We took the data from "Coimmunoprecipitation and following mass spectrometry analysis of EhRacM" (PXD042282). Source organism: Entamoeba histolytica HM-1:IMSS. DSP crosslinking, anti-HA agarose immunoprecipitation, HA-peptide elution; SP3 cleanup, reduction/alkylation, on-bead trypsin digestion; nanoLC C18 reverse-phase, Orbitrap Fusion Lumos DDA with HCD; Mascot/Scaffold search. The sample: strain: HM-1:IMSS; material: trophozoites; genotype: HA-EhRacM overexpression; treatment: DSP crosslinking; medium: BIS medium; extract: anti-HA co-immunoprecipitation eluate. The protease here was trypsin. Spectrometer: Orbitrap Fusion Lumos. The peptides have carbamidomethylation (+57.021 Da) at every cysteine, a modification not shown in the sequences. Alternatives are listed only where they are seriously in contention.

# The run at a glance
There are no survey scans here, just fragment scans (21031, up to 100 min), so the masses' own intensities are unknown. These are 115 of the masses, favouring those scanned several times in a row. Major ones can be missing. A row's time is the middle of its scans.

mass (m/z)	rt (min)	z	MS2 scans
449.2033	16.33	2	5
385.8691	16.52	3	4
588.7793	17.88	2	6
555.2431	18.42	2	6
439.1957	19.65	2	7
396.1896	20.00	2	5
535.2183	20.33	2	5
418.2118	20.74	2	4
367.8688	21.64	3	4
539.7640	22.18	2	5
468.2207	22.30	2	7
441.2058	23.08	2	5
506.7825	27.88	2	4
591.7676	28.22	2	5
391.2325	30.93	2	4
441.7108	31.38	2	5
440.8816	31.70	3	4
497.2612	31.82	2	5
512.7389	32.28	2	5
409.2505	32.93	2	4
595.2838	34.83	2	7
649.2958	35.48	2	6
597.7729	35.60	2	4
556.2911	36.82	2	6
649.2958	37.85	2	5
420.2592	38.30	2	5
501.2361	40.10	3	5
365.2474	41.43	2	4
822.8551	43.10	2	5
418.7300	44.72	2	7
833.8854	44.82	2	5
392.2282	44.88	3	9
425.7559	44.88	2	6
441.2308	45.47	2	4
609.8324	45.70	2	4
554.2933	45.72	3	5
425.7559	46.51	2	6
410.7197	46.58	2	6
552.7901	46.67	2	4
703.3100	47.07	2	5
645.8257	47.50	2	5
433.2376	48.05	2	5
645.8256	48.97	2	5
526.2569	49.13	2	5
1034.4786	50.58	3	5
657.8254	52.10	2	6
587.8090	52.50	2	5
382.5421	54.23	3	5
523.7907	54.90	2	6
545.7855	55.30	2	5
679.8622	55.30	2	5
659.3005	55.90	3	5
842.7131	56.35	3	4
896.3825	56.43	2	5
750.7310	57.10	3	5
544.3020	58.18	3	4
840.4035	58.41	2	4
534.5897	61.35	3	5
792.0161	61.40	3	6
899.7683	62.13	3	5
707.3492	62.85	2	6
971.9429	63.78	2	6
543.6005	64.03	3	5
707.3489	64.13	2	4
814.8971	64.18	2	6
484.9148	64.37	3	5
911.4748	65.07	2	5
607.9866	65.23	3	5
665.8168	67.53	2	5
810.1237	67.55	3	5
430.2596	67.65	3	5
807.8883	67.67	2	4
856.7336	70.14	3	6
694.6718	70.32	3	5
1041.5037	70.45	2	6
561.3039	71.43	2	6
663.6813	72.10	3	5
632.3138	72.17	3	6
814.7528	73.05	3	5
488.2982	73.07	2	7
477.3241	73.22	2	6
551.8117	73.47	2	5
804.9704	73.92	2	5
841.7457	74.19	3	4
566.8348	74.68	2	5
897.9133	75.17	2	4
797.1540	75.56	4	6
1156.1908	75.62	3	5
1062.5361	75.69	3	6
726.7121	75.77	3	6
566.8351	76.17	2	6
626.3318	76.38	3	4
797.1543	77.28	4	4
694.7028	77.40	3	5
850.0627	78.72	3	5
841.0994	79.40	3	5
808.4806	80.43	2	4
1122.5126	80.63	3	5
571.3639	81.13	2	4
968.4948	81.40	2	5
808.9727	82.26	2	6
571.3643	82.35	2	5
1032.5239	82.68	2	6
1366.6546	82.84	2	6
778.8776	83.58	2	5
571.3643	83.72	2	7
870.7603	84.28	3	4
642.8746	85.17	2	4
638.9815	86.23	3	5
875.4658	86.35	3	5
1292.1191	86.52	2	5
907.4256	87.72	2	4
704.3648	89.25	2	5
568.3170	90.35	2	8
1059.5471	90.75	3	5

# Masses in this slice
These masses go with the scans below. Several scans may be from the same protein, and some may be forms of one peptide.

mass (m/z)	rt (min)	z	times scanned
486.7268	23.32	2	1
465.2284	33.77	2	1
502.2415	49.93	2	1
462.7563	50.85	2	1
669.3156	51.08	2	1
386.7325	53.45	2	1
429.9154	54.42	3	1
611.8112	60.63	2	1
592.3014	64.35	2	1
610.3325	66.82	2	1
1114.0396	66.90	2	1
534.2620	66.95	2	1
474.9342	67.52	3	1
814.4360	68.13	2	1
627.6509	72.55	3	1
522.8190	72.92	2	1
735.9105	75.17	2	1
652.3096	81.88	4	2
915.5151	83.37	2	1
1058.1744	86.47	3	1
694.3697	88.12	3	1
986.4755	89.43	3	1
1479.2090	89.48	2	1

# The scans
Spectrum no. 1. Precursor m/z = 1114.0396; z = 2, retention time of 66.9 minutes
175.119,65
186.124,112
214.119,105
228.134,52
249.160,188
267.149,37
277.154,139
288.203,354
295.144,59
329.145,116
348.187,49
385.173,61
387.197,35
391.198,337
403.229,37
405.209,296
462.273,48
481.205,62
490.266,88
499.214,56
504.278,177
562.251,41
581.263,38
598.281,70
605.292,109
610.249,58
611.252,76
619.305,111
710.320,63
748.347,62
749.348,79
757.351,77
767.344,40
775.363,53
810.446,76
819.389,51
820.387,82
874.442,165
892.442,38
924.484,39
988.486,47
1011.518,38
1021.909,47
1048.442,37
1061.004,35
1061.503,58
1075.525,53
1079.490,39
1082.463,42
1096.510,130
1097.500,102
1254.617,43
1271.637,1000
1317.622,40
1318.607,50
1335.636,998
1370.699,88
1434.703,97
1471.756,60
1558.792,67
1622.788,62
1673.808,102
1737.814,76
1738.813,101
Leading candidate: YINVDSTVPYSNPM(ox)NLDIR
Assignment confidence: firm
Interpreted peaks:
- y1, 175.12
- internal NV-CO, 186.12
- internal NV, 214.12
- internal IN, 228.13
- a2, 249.16
- b2, 277.15
- y2, 288.20
- internal NVD, 329.15
- b3, 391.20
- y3, 403.23
- a4, 462.27
- b4, 490.27
- b5, 605.29
- b7-H2O, 775.36
- y7-CH4SO, 810.45
- y7, 874.44
- b8, 892.44
- y8-CH4SO, 924.48
- y8, 988.49
- y9-CH4SO, 1011.52
- y9, 1075.53
- y11-CH4SO, 1271.64
- y11-H2O, 1317.62
- y11-NH3, 1318.61
- y11, 1335.64
- y12-CH4SO, 1370.70
- y12, 1434.70
- y13-CH4SO, 1471.76
- y14-CH4SO, 1558.79
- y14, 1622.79
- y15-CH4SO, 1673.81
- y15, 1737.81
- y15 isotope, 1738.81

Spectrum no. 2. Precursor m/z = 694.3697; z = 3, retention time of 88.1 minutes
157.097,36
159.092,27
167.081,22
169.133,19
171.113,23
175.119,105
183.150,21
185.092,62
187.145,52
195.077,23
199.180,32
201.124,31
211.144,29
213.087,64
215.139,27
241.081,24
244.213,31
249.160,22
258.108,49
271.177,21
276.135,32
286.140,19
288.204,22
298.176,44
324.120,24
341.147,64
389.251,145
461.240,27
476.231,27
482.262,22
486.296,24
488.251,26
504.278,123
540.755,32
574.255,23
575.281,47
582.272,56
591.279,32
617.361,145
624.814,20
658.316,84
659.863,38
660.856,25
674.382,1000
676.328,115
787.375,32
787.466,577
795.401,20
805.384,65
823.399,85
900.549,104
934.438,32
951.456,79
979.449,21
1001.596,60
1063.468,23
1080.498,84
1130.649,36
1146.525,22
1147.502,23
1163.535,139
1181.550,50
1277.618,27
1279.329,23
Leading candidate: SPLYNTFQETLLGLDTIR
Assignment confidence: firm
Interpreted peaks:
- a2, 157.10
- b2-H2O, 167.08
- internal LG, 171.11
- y1, 175.12
- internal PL-CO, 183.15
- b2, 185.09
- internal TL-CO, 187.15
- internal PL, 211.14
- internal TL, 215.14
- internal QE, 258.11
- y2-NH3, 271.18
- internal FQ, 276.14
- internal GLD, 286.14
- y2, 288.20
- b3, 298.18
- y3, 389.25
- b4, 461.24
- internal PLYN, 488.25
- y4, 504.28
- b5, 575.28
- y5, 617.36
- b6-H2O, 658.32
- y6, 674.38
- b6, 676.33
- y7, 787.47
- a7, 795.40
- b7-H2O, 805.38
- b7, 823.40
- y8, 900.55
- b8-NH3, 934.44
- b8, 951.46
- y9, 1001.60
- b9-NH3, 1063.47
- b9, 1080.50
- y10, 1130.65
- b10-H2O, 1163.54
- b10, 1181.55

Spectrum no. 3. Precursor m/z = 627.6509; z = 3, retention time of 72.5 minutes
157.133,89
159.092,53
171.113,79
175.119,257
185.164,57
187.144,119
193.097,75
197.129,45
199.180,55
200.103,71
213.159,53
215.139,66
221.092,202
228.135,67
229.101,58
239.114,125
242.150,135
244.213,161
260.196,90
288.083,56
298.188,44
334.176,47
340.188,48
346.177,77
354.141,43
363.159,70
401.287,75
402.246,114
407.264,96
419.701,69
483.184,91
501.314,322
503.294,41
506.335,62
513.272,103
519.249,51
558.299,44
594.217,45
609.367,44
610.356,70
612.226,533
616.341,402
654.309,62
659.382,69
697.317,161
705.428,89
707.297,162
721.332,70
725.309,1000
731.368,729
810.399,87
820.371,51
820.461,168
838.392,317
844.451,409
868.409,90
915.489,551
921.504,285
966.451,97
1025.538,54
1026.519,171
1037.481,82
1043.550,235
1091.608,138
Leading candidate: HTDEELIQALDDVNIR
Assignment confidence: firm
Interpreted peaks:
- y1, 175.12
- internal QA, 200.10
- internal NI, 228.14
- b2, 239.11
- internal IQ, 242.15
- b3, 354.14
- b6++, 363.16
- y3, 402.25
- b7++, 419.70
- b4, 483.18
- y4, 501.31
- y9-H2O++, 513.27
- b9++, 519.25
- b5-H2O, 594.22
- b5, 612.23
- y5, 616.34
- a6, 697.32
- b6-H2O, 707.30
- b6, 725.31
- y6, 731.37
- a7, 810.40
- b7, 838.39
- y7, 844.45
- y8, 915.49
- b8, 966.45
- y9-H2O, 1025.54
- y9-NH3, 1026.52
- b9, 1037.48
- y9, 1043.55

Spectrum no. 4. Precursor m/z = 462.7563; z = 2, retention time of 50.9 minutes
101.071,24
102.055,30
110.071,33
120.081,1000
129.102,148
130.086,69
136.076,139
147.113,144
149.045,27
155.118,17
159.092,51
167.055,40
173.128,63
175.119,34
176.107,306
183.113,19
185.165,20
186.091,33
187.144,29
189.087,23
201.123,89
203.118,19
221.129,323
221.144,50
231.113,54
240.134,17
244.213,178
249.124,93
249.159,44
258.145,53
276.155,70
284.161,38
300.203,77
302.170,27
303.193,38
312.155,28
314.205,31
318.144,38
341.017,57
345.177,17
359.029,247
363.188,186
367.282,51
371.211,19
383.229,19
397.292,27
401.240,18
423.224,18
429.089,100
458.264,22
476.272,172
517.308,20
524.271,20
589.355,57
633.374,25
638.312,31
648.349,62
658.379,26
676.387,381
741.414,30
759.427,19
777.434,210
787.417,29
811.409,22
Leading candidate: FTSILSEK
Assignment confidence: firm
Interpreted peaks:
- Imm-E, 102.06
- Imm-F, 120.08
- y1-H2O, 129.10
- y1-NH3, 130.09
- y1, 147.11
- internal SI-CO, 173.13
- internal SI-H2O, 183.11
- internal TS, 189.09
- internal SI, 201.12
- a2, 221.13
- b2-H2O, 231.11
- b2, 249.12
- y2-H2O, 258.15
- y2, 276.16
- internal TSI-H2O, 284.16
- internal TSI, 302.17
- internal SIL, 314.21
- b3-H2O, 318.14
- y3-H2O, 345.18
- y3, 363.19
- internal SILS, 401.24
- y4-H2O, 458.26
- y4, 476.27
- y5, 589.36
- y6-H2O, 658.38
- y6, 676.39
- y7-H2O, 759.43
- y7, 777.43

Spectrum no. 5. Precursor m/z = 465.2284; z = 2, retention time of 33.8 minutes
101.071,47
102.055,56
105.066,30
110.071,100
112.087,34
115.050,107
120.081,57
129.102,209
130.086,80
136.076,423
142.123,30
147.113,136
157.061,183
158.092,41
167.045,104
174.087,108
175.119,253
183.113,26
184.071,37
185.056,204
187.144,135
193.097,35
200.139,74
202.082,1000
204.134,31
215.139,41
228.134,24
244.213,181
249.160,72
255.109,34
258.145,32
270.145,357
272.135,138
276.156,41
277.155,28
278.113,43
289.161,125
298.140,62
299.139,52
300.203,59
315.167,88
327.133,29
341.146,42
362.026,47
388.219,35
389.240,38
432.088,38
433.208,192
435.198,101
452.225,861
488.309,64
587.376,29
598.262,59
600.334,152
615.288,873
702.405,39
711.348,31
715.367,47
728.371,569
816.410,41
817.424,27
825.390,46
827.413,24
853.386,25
Leading candidate: SNLYYNR
Assignment confidence: firm
Interpreted peaks:
- Imm-R-NH3, 112.09
- Imm-Y, 136.08
- y1-NH3, 158.09
- a2, 174.09
- y1, 175.12
- b2-H2O, 184.07
- b2-NH3, 185.06
- internal NL-CO, 200.14
- b2, 202.08
- internal NL, 228.13
- internal LY-CO, 249.16
- y2-NH3, 272.14
- internal LY, 277.16
- internal YN, 278.11
- y2, 289.16
- b3-NH3, 298.14
- internal YY-CO, 299.14
- b3, 315.17
- internal YY, 327.13
- y3-NH3, 435.20
- y3, 452.23
- y4-NH3, 598.26
- y4, 615.29
- y5-NH3, 711.35
- y5, 728.37
- y6-NH3, 825.39

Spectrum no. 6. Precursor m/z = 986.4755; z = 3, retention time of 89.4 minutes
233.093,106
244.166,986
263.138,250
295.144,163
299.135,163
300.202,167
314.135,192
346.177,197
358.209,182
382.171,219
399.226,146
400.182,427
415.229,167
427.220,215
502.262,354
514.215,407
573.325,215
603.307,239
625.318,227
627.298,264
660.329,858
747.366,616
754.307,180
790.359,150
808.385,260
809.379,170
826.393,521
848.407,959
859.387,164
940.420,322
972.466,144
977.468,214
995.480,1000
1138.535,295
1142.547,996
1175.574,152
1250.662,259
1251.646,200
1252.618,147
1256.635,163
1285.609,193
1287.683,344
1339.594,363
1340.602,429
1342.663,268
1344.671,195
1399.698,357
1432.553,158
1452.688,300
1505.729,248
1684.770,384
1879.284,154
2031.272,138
Leading candidate: SNPTPTDLPSVDDIYSIFFTSGTSGNPK
Assignment confidence: firm
Interpreted peaks:
- y2, 244.17
- internal FF, 295.14
- b3, 299.14
- internal PTD, 314.14
- y3, 358.21
- b4-H2O, 382.17
- b4, 400.18
- y4, 415.23
- internal PTDL, 427.22
- y5, 502.26
- internal PSVDD, 514.22
- y6, 603.31
- internal PTPTDL, 625.32
- internal PSVDDI, 627.30
- y7, 660.33
- y8, 747.37
- b8-H2O, 808.39
- b8, 826.39
- y9, 848.41
- y10-H2O, 977.47
- y10, 995.48
- y11, 1142.55
- b13, 1339.59
- b13 isotope, 1340.60
- y13, 1342.66
- b14, 1452.69
- y14, 1505.73
- b16-H2O, 1684.77

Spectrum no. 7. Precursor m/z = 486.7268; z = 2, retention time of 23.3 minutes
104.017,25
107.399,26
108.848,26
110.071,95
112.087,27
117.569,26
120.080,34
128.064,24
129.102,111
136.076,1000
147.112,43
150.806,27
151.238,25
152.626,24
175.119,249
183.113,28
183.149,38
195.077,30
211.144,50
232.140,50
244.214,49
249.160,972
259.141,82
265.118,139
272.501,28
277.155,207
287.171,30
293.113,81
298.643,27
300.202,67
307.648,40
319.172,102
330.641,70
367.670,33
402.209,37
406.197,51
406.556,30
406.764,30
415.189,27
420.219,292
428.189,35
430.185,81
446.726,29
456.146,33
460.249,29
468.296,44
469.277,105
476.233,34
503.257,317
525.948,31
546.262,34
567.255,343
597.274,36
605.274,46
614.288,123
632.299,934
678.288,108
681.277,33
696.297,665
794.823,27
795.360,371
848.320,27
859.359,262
Leading candidate: LYEM(ox)TSGR
Assignment confidence: firm
Interpreted peaks:
- Imm-R-NH3, 112.09
- Imm-Y, 136.08
- y1, 175.12
- y2, 232.14
- a2, 249.16
- b2-H2O, 259.14
- internal YE-CO, 265.12
- b2, 277.16
- internal YE, 293.11
- y3, 319.17
- y4-H2O, 402.21
- b3, 406.20
- y4, 420.22
- y7++, 430.19
- y5-CH4SO, 503.26
- y5, 567.26
- y6-CH4SO, 632.30
- y6-H2O, 678.29
- y6, 696.30
- y7-CH4SO, 795.36
- y7, 859.36

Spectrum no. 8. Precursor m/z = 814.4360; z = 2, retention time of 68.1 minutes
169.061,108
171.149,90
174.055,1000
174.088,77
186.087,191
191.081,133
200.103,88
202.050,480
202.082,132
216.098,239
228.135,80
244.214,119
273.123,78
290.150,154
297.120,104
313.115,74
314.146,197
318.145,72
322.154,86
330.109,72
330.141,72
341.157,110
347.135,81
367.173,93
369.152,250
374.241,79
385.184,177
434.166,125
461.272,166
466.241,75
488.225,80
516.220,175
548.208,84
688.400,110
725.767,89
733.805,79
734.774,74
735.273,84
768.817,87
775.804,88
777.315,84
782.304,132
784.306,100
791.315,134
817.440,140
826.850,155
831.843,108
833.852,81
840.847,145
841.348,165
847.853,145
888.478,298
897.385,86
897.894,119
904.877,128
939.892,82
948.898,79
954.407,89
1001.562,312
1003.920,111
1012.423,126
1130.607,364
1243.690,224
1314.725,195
Leading candidate: GQQALELAENISGGIK
Assignment confidence: firm
Interpreted peaks:
- b2-NH3, 169.06
- b2, 186.09
- internal SGG, 202.08
- internal GGI, 228.14
- b3-NH3, 297.12
- b3, 314.15
- b4-H2O, 367.17
- y4, 374.24
- b4, 385.18
- y5, 461.27
- y7, 688.40
- y8, 817.44
- y9, 888.48
- y10, 1001.56
- y11, 1130.61
- y12, 1243.69
- y13, 1314.73

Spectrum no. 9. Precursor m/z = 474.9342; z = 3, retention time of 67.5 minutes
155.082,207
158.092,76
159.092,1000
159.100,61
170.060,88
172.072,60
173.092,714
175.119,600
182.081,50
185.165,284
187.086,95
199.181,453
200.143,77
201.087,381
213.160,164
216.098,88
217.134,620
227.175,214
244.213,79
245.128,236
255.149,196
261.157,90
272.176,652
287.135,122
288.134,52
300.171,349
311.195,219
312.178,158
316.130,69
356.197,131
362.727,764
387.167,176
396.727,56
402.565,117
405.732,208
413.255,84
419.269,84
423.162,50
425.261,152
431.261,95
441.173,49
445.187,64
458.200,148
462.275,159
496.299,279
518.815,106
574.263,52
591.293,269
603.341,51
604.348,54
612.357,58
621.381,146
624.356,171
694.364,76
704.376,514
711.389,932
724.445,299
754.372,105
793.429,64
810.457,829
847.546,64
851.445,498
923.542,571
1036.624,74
Leading candidate: AEWIIVSQALHR
Assignment confidence: firm
Interpreted peaks:
- y1-NH3, 158.09
- Imm-W, 159.09
- a2, 173.09
- y1, 175.12
- internal IV-CO, 185.17
- internal II-CO, 199.18
- b2, 201.09
- internal IV, 213.16
- internal SQ, 216.10
- internal II, 227.18
- internal WI-CO, 272.18
- internal SQA, 287.14
- internal EW-CO, 288.13
- internal WI, 300.17
- y2, 312.18
- internal EW, 316.13
- y6++, 356.20
- b3, 387.17
- y7-H2O++, 396.73
- y7++, 405.73
- internal WII, 413.26
- y3, 425.26
- y8++, 462.28
- y4, 496.30
- y9++, 518.82
- y10-NH3++, 603.34
- y5, 624.36
- y6-NH3, 694.36
- y6, 711.39
- y7-NH3, 793.43
- y7, 810.46
- y8, 923.54
- y9, 1036.62

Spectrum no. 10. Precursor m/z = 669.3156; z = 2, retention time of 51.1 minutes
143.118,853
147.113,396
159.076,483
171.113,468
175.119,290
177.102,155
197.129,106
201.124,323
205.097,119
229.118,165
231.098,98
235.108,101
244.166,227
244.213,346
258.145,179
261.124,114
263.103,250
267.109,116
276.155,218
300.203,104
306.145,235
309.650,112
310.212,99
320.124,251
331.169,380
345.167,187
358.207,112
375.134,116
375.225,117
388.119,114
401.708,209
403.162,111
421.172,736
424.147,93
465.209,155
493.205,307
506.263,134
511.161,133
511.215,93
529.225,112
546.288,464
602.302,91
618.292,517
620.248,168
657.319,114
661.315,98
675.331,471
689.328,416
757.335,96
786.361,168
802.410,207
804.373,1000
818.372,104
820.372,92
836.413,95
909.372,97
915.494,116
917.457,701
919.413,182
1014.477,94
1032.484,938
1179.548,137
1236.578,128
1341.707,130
Leading candidate: TGFDIEEGNVEK
Assignment confidence: firm
Interpreted peaks:
- y1, 147.11
- b2, 159.08
- internal GF-CO, 177.10
- internal DI-CO, 201.12
- internal GF, 205.10
- internal DI, 229.12
- internal FD-CO, 235.11
- y2-H2O, 258.15
- internal FD, 263.10
- y2, 276.16
- b3, 306.15
- internal GFD, 320.12
- y3, 375.23
- b4-H2O, 403.16
- b4, 421.17
- y5, 546.29
- y6-H2O, 657.32
- y6, 675.33
- y7-H2O, 786.36
- y7, 804.37
- y8, 917.46
- y9-H2O, 1014.48
- y9, 1032.48
- y10, 1179.55
- y11, 1236.58

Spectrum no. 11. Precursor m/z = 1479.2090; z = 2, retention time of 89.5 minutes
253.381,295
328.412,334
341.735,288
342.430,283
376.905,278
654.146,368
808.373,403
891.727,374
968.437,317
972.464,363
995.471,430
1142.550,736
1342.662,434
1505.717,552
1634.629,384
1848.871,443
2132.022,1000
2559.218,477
Same neutral mass as scan 6, at another charge and at about the same time. Shared peaks include that scan's y10, y11, y13 and y14.
Leading candidate: SNPTPTDLPSVDDIYSIFFTSGTSGNPK
Assignment confidence: tentative
Interpreted peaks:
- b8-H2O, 808.37
- y10, 995.47
- y11, 1142.55
- y13, 1342.66
- y14, 1505.72
- y17, 1848.87
- y20, 2132.02

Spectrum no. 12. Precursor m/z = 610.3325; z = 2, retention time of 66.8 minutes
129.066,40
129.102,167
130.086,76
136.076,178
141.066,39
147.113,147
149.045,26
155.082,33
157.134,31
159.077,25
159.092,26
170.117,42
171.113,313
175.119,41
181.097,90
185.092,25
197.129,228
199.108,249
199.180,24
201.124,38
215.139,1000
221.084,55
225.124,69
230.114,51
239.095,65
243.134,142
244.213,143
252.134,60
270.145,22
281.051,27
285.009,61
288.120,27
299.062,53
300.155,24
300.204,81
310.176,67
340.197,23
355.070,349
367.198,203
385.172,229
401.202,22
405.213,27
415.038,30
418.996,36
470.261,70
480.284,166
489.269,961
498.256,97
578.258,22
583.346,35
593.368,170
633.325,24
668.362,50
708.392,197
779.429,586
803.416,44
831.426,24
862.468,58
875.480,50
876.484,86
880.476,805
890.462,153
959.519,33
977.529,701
Leading candidate: ELPTADILGYK
Assignment confidence: firm
Interpreted peaks:
- y1-H2O, 129.10
- y1-NH3, 130.09
- Imm-Y, 136.08
- y1, 147.11
- internal LG, 171.11
- internal PT-H2O, 181.10
- internal PT, 199.11
- a2, 215.14
- b2-H2O, 225.12
- b2, 243.13
- internal PTA-H2O, 252.13
- internal PTA, 270.15
- internal TAD, 288.12
- internal ADI, 300.16
- y2, 310.18
- y3, 367.20
- internal PTAD, 385.17
- internal TADI, 401.20
- y4, 480.28
- y9++, 489.27
- internal PTADI, 498.26
- y5, 593.37
- y6, 708.39
- y7, 779.43
- y8-H2O, 862.47
- y8, 880.48
- y9-H2O, 959.52
- y9, 977.53

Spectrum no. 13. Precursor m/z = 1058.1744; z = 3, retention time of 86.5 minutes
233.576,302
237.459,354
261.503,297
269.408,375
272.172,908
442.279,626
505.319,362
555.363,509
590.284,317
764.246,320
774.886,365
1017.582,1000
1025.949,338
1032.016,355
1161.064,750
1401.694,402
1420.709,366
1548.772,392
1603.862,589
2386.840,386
Leading candidate: VAFM(ox)CGGLGCLLSEIQDCQPDHLIAVPR
Assignment confidence: good
Interpreted peaks:
- y2, 272.17
- y4, 442.28
- y5, 555.36
- y13++, 774.89
- y9, 1017.58
- y20++, 1161.06
- y12, 1420.71
- y13, 1548.77

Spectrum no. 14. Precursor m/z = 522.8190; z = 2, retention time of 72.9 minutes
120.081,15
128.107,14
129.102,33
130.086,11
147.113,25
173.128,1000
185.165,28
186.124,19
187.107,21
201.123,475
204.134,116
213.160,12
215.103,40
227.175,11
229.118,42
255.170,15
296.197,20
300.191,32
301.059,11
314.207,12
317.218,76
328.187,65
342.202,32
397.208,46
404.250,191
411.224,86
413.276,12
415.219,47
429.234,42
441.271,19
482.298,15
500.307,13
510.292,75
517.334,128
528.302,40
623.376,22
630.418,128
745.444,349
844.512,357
Leading candidate: SLVDIISIGK
Assignment confidence: firm
Interpreted peaks:
- y1-H2O, 129.10
- y1-NH3, 130.09
- y1, 147.11
- a2, 173.13
- internal LV-CO, 185.17
- y2-H2O, 186.12
- y2-NH3, 187.11
- b2, 201.12
- y2, 204.13
- internal LV, 213.16
- internal VD, 215.10
- internal II, 227.18
- internal DI, 229.12
- internal IIS-H2O, 296.20
- b3, 300.19
- internal IIS, 314.21
- y3, 317.22
- internal LVD, 328.19
- internal DII, 342.20
- b4-H2O, 397.21
- y4, 404.25
- b4, 415.22
- internal DIIS, 429.23
- internal LVDI, 441.27
- y5-NH3, 500.31
- b5-H2O, 510.29
- y5, 517.33
- b5, 528.30
- b6-H2O, 623.38
- y6, 630.42
- y7, 745.44
- y8, 844.51

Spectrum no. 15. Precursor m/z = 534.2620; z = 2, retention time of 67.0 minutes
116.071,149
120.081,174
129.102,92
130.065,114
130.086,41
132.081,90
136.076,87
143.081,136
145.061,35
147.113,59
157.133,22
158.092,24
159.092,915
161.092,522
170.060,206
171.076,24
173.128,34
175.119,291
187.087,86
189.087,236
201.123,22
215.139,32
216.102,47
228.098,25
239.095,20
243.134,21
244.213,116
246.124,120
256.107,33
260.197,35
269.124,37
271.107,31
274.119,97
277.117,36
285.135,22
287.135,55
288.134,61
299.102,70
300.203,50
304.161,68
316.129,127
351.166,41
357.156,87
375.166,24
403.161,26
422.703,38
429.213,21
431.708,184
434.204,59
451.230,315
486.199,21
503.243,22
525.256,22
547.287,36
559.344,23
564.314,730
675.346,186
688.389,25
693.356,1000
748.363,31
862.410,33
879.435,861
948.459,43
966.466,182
Leading candidate: TSWELFER
Assignment confidence: firm
Interpreted peaks:
- Imm-F, 120.08
- y1-NH3, 158.09
- Imm-W, 159.09
- a2, 161.09
- b2-H2O, 171.08
- y1, 175.12
- b2, 189.09
- internal EL-CO, 215.14
- internal EL, 243.13
- internal SW-CO, 246.12
- internal SW-H2O, 256.11
- internal SW, 274.12
- internal FE, 277.12
- y2-NH3, 287.14
- internal WE-CO, 288.13
- y2, 304.16
- internal WE, 316.13
- b3-H2O, 357.16
- b3, 375.17
- internal SWE, 403.16
- internal WEL, 429.21
- y6-NH3++, 431.71
- y3-NH3, 434.20
- y3, 451.23
- b4-H2O, 486.20
- precursor-H2O++, 525.26
- y4-NH3, 547.29
- y4, 564.31
- y5-H2O, 675.35
- y5, 693.36
- y6-NH3, 862.41
- y6, 879.44
- y7-H2O, 948.46
- y7, 966.47

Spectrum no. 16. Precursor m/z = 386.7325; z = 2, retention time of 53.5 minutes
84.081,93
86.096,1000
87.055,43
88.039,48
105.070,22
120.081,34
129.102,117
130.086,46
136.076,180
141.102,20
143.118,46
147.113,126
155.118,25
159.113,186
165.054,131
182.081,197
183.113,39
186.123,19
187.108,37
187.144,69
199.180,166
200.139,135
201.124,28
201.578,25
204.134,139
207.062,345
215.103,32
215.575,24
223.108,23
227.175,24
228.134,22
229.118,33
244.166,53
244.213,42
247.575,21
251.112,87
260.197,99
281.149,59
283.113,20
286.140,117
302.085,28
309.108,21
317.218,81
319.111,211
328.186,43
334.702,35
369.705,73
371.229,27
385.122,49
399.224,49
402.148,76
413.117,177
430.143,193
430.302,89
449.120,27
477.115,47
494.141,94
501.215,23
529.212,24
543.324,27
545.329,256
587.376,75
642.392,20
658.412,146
Leading candidate: NLDILGK
Assignment confidence: good
Interpreted peaks:
- Imm-K-NH3, 84.08
- Imm-L/I, 86.10
- a1, 87.06
- Imm-D, 88.04
- y1-H2O, 129.10
- y1-NH3, 130.09
- y1, 147.11
- y2-H2O, 186.12
- y2-NH3, 187.11
- a2, 200.14
- y2, 204.13
- b2, 228.13
- y3, 317.22
- internal DILG, 399.22
- y4, 430.30
- y5, 545.33
- y6, 658.41

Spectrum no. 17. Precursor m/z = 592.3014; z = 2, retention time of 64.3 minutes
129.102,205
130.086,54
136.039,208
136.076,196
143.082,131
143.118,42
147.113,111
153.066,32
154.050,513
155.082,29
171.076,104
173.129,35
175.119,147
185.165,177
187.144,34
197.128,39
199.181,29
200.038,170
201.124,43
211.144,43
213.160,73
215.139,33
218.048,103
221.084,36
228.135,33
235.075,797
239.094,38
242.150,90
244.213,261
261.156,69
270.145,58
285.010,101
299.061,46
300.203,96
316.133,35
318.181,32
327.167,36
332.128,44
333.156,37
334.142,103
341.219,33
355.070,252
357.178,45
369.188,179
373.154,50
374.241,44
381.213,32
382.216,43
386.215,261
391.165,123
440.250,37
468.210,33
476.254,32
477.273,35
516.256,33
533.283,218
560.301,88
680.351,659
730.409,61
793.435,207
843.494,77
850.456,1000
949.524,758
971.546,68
Leading candidate: SM(ox)VGIFFPNR
Assignment confidence: firm
Interpreted peaks:
- b2-CH4SO, 171.08
- y1, 175.12
- b2, 235.08
- b3-CH4SO, 270.15
- b3-H2O, 316.13
- internal GIF, 318.18
- b4-CH4SO, 327.17
- b3, 334.14
- y3-NH3, 369.19
- b4-H2O, 373.15
- y3, 386.22
- b4, 391.17
- b5-CH4SO, 440.25
- y4-NH3, 516.26
- y4, 533.28
- precursor-CH4SO++, 560.30
- y5, 680.35
- y6, 793.44
- y7, 850.46
- y8, 949.52

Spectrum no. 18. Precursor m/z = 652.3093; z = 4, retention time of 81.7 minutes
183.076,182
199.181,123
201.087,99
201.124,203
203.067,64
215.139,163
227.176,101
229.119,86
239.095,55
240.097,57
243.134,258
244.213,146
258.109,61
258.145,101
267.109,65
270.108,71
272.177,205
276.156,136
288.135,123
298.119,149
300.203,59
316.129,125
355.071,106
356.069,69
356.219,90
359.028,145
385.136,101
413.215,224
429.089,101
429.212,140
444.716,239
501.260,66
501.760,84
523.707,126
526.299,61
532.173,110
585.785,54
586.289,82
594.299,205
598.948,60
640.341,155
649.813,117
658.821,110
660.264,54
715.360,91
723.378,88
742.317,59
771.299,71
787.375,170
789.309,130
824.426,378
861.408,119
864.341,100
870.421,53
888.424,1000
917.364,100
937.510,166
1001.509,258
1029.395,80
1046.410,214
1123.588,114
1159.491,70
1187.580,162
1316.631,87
Leading candidate: EASDM(ox)KEQELLEWITM(ox)NLHEK
Assignment confidence: firm
Interpreted peaks:
- b2-H2O, 183.08
- internal LL-CO, 199.18
- b2, 201.09
- internal SD, 203.07
- internal IT, 215.14
- internal LL, 227.18
- internal EQ-H2O, 240.10
- internal EL, 243.13
- internal EQ, 258.11
- y2-H2O, 258.15
- internal HE, 267.11
- b3-H2O, 270.11
- y2, 276.16
- internal EW-CO, 288.14
- internal EW-H2O, 298.12
- internal EW, 316.13
- internal ELL, 356.22
- b4-H2O, 385.14
- y3, 413.22
- internal LEW, 429.21
- y7++, 444.72
- y8++, 501.26
- b9-H2O++, 523.71
- y4, 526.30
- b5-H2O, 532.17
- y9-NH3++, 585.79
- y9++, 594.30
- y5, 640.34
- y10-H2O++, 649.81
- y10++, 658.82
- b6-H2O, 660.26
- y11++, 715.36
- y6-CH4SO, 723.38
- y6, 787.38
- b7-H2O, 789.31
- y7-CH4SO, 824.43
- y7-H2O, 870.42
- y7, 888.42
- b8-H2O, 917.36
- y8-CH4SO, 937.51
- y8, 1001.51
- b9-H2O, 1046.41
- y9-CH4SO, 1123.59
- b10-H2O, 1159.49
- y9, 1187.58
- y10, 1316.63

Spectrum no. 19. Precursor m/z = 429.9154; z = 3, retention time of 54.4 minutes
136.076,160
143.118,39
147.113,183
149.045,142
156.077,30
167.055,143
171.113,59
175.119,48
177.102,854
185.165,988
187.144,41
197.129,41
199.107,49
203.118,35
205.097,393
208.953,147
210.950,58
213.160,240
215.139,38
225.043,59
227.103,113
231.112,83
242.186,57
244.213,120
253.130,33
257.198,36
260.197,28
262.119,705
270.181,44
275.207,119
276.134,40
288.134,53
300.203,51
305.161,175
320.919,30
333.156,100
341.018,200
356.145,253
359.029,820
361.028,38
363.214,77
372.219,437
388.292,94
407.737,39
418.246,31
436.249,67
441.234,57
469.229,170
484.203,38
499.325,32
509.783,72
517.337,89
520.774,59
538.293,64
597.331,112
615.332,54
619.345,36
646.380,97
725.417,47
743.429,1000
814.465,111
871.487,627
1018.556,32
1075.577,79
Leading candidate: VLGFGAPEELKK
Assignment confidence: firm
Interpreted peaks:
- internal LG-CO, 143.12
- y1, 147.11
- internal LG, 171.11
- internal GF-CO, 177.10
- a2, 185.17
- internal PE-CO, 199.11
- internal GF, 205.10
- b2, 213.16
- internal PE, 227.10
- a3, 242.19
- y2-H2O, 257.20
- internal GFG, 262.12
- b3, 270.18
- y2, 275.21
- internal FGA, 276.13
- internal GFGA, 333.16
- internal PEE, 356.15
- y6-H2O++, 363.21
- y6++, 372.22
- y3, 388.29
- y7++, 407.74
- y8++, 436.25
- internal PEEL, 469.23
- y4-H2O, 499.33
- y9++, 509.78
- y4, 517.34
- y10++, 538.29
- y5, 646.38
- y6-H2O, 725.42
- y6, 743.43
- y7, 814.47
- y8, 871.49
- y9, 1018.56
- y10, 1075.58

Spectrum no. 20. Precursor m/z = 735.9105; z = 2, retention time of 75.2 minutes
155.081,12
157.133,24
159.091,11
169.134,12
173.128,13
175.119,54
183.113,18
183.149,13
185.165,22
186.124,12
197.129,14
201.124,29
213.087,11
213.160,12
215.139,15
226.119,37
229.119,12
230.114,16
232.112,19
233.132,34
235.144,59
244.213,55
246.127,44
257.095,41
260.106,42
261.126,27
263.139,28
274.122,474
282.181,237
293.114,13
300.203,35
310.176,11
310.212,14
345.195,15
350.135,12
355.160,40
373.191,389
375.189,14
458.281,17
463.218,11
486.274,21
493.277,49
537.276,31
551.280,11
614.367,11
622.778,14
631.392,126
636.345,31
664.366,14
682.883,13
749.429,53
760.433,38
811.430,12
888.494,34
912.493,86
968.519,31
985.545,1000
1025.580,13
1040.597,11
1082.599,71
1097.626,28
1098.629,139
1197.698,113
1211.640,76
Leading candidate: LCVIPQEPVLFR
Assignment confidence: firm
Interpreted peaks:
- internal PV-CO, 169.13
- y1, 175.12
- internal VI-CO, 185.17
- internal PV, 197.13
- internal VI, 213.16
- internal PQ, 226.12
- internal CV-CO, 232.11
- a2, 246.13
- internal CV, 260.11
- b2, 274.12
- internal VIP, 310.21
- a3, 345.20
- internal PQE, 355.16
- b3, 373.19
- a4, 458.28
- b4, 486.27
- y8++, 493.28
- internal PQEPV, 551.28
- y5-NH3, 614.37
- y5, 631.39
- internal PQEPVL, 664.37
- y6, 760.43
- y7, 888.49
- y8-NH3, 968.52
- y8, 985.55
- y9, 1098.63
- y10, 1197.70

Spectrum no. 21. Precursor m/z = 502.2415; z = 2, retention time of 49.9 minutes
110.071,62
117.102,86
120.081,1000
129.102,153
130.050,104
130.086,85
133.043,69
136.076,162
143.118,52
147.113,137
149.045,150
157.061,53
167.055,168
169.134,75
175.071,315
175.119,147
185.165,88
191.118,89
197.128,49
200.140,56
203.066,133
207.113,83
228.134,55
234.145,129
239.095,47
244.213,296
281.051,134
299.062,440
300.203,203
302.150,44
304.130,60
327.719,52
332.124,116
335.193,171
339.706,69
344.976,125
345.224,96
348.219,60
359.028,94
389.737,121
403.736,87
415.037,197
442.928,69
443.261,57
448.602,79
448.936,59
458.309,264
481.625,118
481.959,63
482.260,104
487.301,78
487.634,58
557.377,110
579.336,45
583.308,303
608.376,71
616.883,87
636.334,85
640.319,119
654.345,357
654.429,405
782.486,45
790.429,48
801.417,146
Leading candidate: DSFATFTSK
Assignment confidence: firm
Interpreted peaks:
- Imm-F, 120.08
- y1-H2O, 129.10
- y1-NH3, 130.09
- y1, 147.11
- a2, 175.07
- b2, 203.07
- y2, 234.15
- b3-H2O, 332.12
- y3, 335.19
- y4, 482.26
- y5, 583.31
- y6-H2O, 636.33
- y6, 654.35
- y7, 801.42

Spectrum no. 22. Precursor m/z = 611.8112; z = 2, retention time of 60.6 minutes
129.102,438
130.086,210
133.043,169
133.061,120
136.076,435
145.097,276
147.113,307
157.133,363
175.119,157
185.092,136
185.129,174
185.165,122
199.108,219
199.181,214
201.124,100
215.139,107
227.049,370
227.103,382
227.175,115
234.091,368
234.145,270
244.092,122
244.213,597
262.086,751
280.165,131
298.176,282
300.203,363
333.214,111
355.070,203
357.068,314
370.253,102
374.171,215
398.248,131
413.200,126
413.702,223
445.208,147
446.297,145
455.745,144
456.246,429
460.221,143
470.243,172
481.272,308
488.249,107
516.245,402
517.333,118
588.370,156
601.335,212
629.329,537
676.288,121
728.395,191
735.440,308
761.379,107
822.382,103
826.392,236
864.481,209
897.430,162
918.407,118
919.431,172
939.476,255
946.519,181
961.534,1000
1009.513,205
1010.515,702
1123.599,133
Leading candidate: TCPEFAALVSK
Assignment confidence: firm
Interpreted peaks:
- y1-H2O, 129.10
- y1-NH3, 130.09
- Imm-C(cam), 133.04
- y1, 147.11
- a2, 234.09
- y2, 234.15
- b2, 262.09
- y3, 333.21
- internal PEF, 374.17
- internal PEFA, 445.21
- y4, 446.30
- y9++, 481.27
- internal PEFAA, 516.25
- y5, 517.33
- y6, 588.37
- internal PEFAAL, 629.33
- y7, 735.44
- y8, 864.48
- y9, 961.53

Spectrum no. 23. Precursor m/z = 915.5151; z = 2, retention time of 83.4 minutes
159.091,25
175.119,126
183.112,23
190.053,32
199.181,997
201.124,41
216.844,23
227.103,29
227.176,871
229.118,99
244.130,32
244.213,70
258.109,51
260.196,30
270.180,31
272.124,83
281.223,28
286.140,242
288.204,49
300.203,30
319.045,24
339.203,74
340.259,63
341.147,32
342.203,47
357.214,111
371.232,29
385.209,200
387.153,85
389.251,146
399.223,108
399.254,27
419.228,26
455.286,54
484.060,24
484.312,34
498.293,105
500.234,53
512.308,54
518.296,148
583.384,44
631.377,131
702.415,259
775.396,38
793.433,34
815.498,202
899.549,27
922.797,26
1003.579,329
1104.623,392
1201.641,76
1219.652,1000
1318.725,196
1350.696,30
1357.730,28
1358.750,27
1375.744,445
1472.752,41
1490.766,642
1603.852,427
Leading candidate: IIIDGVDTSTLALETLR
Assignment confidence: firm
Interpreted peaks:
- y1, 175.12
- a2, 199.18
- internal ID-CO, 201.12
- b2, 227.18
- internal ID, 229.12
- internal DGV, 272.12
- internal IDG, 286.14
- y2, 288.20
- b3, 340.26
- internal IID, 342.20
- internal IDGV, 385.21
- internal DGVD, 387.15
- y3, 389.25
- internal IIDG, 399.22
- b4, 455.29
- a5, 484.31
- b5, 512.31
- y4, 518.30
- y5, 631.38
- y6, 702.42
- y15-H2O++, 793.43
- y7, 815.50
- y9, 1003.58
- y10, 1104.62
- y11-H2O, 1201.64
- y11, 1219.65
- y12, 1318.73
- y13-H2O, 1357.73
- y13, 1375.74
- y14-H2O, 1472.75
- y14, 1490.77
- y15, 1603.85

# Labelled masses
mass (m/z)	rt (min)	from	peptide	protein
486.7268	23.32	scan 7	LYEM(ox)TSGR	Multidrug resistance protein, putative (C4M0V2)
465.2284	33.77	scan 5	SNLYYNR	Long-chain-fatty-acid--CoA ligase, putative (C4M4W9)
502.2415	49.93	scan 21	DSFATFTSK	Long-chain-fatty-acid--CoA ligase, putative (C4M4W9)
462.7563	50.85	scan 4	FTSILSEK	Multidrug resistance protein, putative (C4M0V2)
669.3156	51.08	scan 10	TGFDIEEGNVEK	Multidrug resistance protein, putative (C4M0V2)
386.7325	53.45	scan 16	NLDILGK	Multidrug resistance protein, putative (C4M0V2)
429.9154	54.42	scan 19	VLGFGAPEELKK	Multidrug resistance protein, putative (C4M0V2)
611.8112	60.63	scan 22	TCPEFAALVSK	Multidrug resistance protein, putative (C4M0V2)
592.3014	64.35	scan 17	SM(ox)VGIFFPNR	Long-chain-fatty-acid--CoA ligase, putative (C4M4W9)
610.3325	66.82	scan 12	ELPTADILGYK	Long-chain-fatty-acid--CoA ligase, putative (C4M4W9)
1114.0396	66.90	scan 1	YINVDSTVPYSNPM(ox)NLDIR	Long-chain-fatty-acid--CoA ligase, putative (C4M4W9)
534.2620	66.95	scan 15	TSWELFER	Long-chain-fatty-acid--CoA ligase, putative (C4M4W9)
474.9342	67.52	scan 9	AEWIIVSQALHR	Long-chain-fatty-acid--CoA ligase, putative (C4M4W9)
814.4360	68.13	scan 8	GQQALELAENISGGIK	Long-chain-fatty-acid--CoA ligase, putative (C4M4W9)
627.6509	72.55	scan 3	HTDEELIQALDDVNIR	Multidrug resistance protein, putative (C4M0V2)
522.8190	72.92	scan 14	SLVDIISIGK	Long-chain-fatty-acid--CoA ligase, putative (C4M4W9)
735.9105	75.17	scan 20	LCVIPQEPVLFR	Multidrug resistance protein, putative (C4M0V2)
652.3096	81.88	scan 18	EASDM(ox)KEQELLEWITM(ox)NLHEK	Long-chain-fatty-acid--CoA ligase, putative (C4M4W9)
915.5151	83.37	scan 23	IIIDGVDTSTLALETLR	Multidrug resistance protein, putative (C4M0V2)
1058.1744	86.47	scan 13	VAFM(ox)CGGLGCLLSEIQDCQPDHLIAVPR	Long-chain-fatty-acid--CoA ligase, putative (C4M4W9)
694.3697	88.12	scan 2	SPLYNTFQETLLGLDTIR	Multidrug resistance protein, putative (C4M0V2)
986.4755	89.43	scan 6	SNPTPTDLPSVDDIYSIFFTSGTSGNPK	Long-chain-fatty-acid--CoA ligase, putative (C4M4W9)
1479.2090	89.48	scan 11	SNPTPTDLPSVDDIYSIFFTSGTSGNPK (uncertain)	Long-chain-fatty-acid--CoA ligase, putative (C4M4W9), if the peptide is right

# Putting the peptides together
- Scans 1, 5, 6, 8, 9, 12, 13, 14, 15, 17, 18 and 21: 12 peptides of Long-chain-fatty-acid--CoA ligase, putative (EHI_029050, C4M4W9). These scans cover residues 26-32, 36-52, 56-66, 85-100, 109-130, 181-237, 295-322 and 538-558 of its 613 residues. Scan 11 may belong here too.
- Scans 2, 3, 4, 7, 10, 16, 19, 20, 22 and 23: 10 peptides of Multidrug resistance protein, putative (EHI_100320, C4M0V2). These scans cover residues 1176-1193, 1201-1208, 1374-1398, 1401-1412, 1418-1440 and 1536-1570 of its 1600 residues.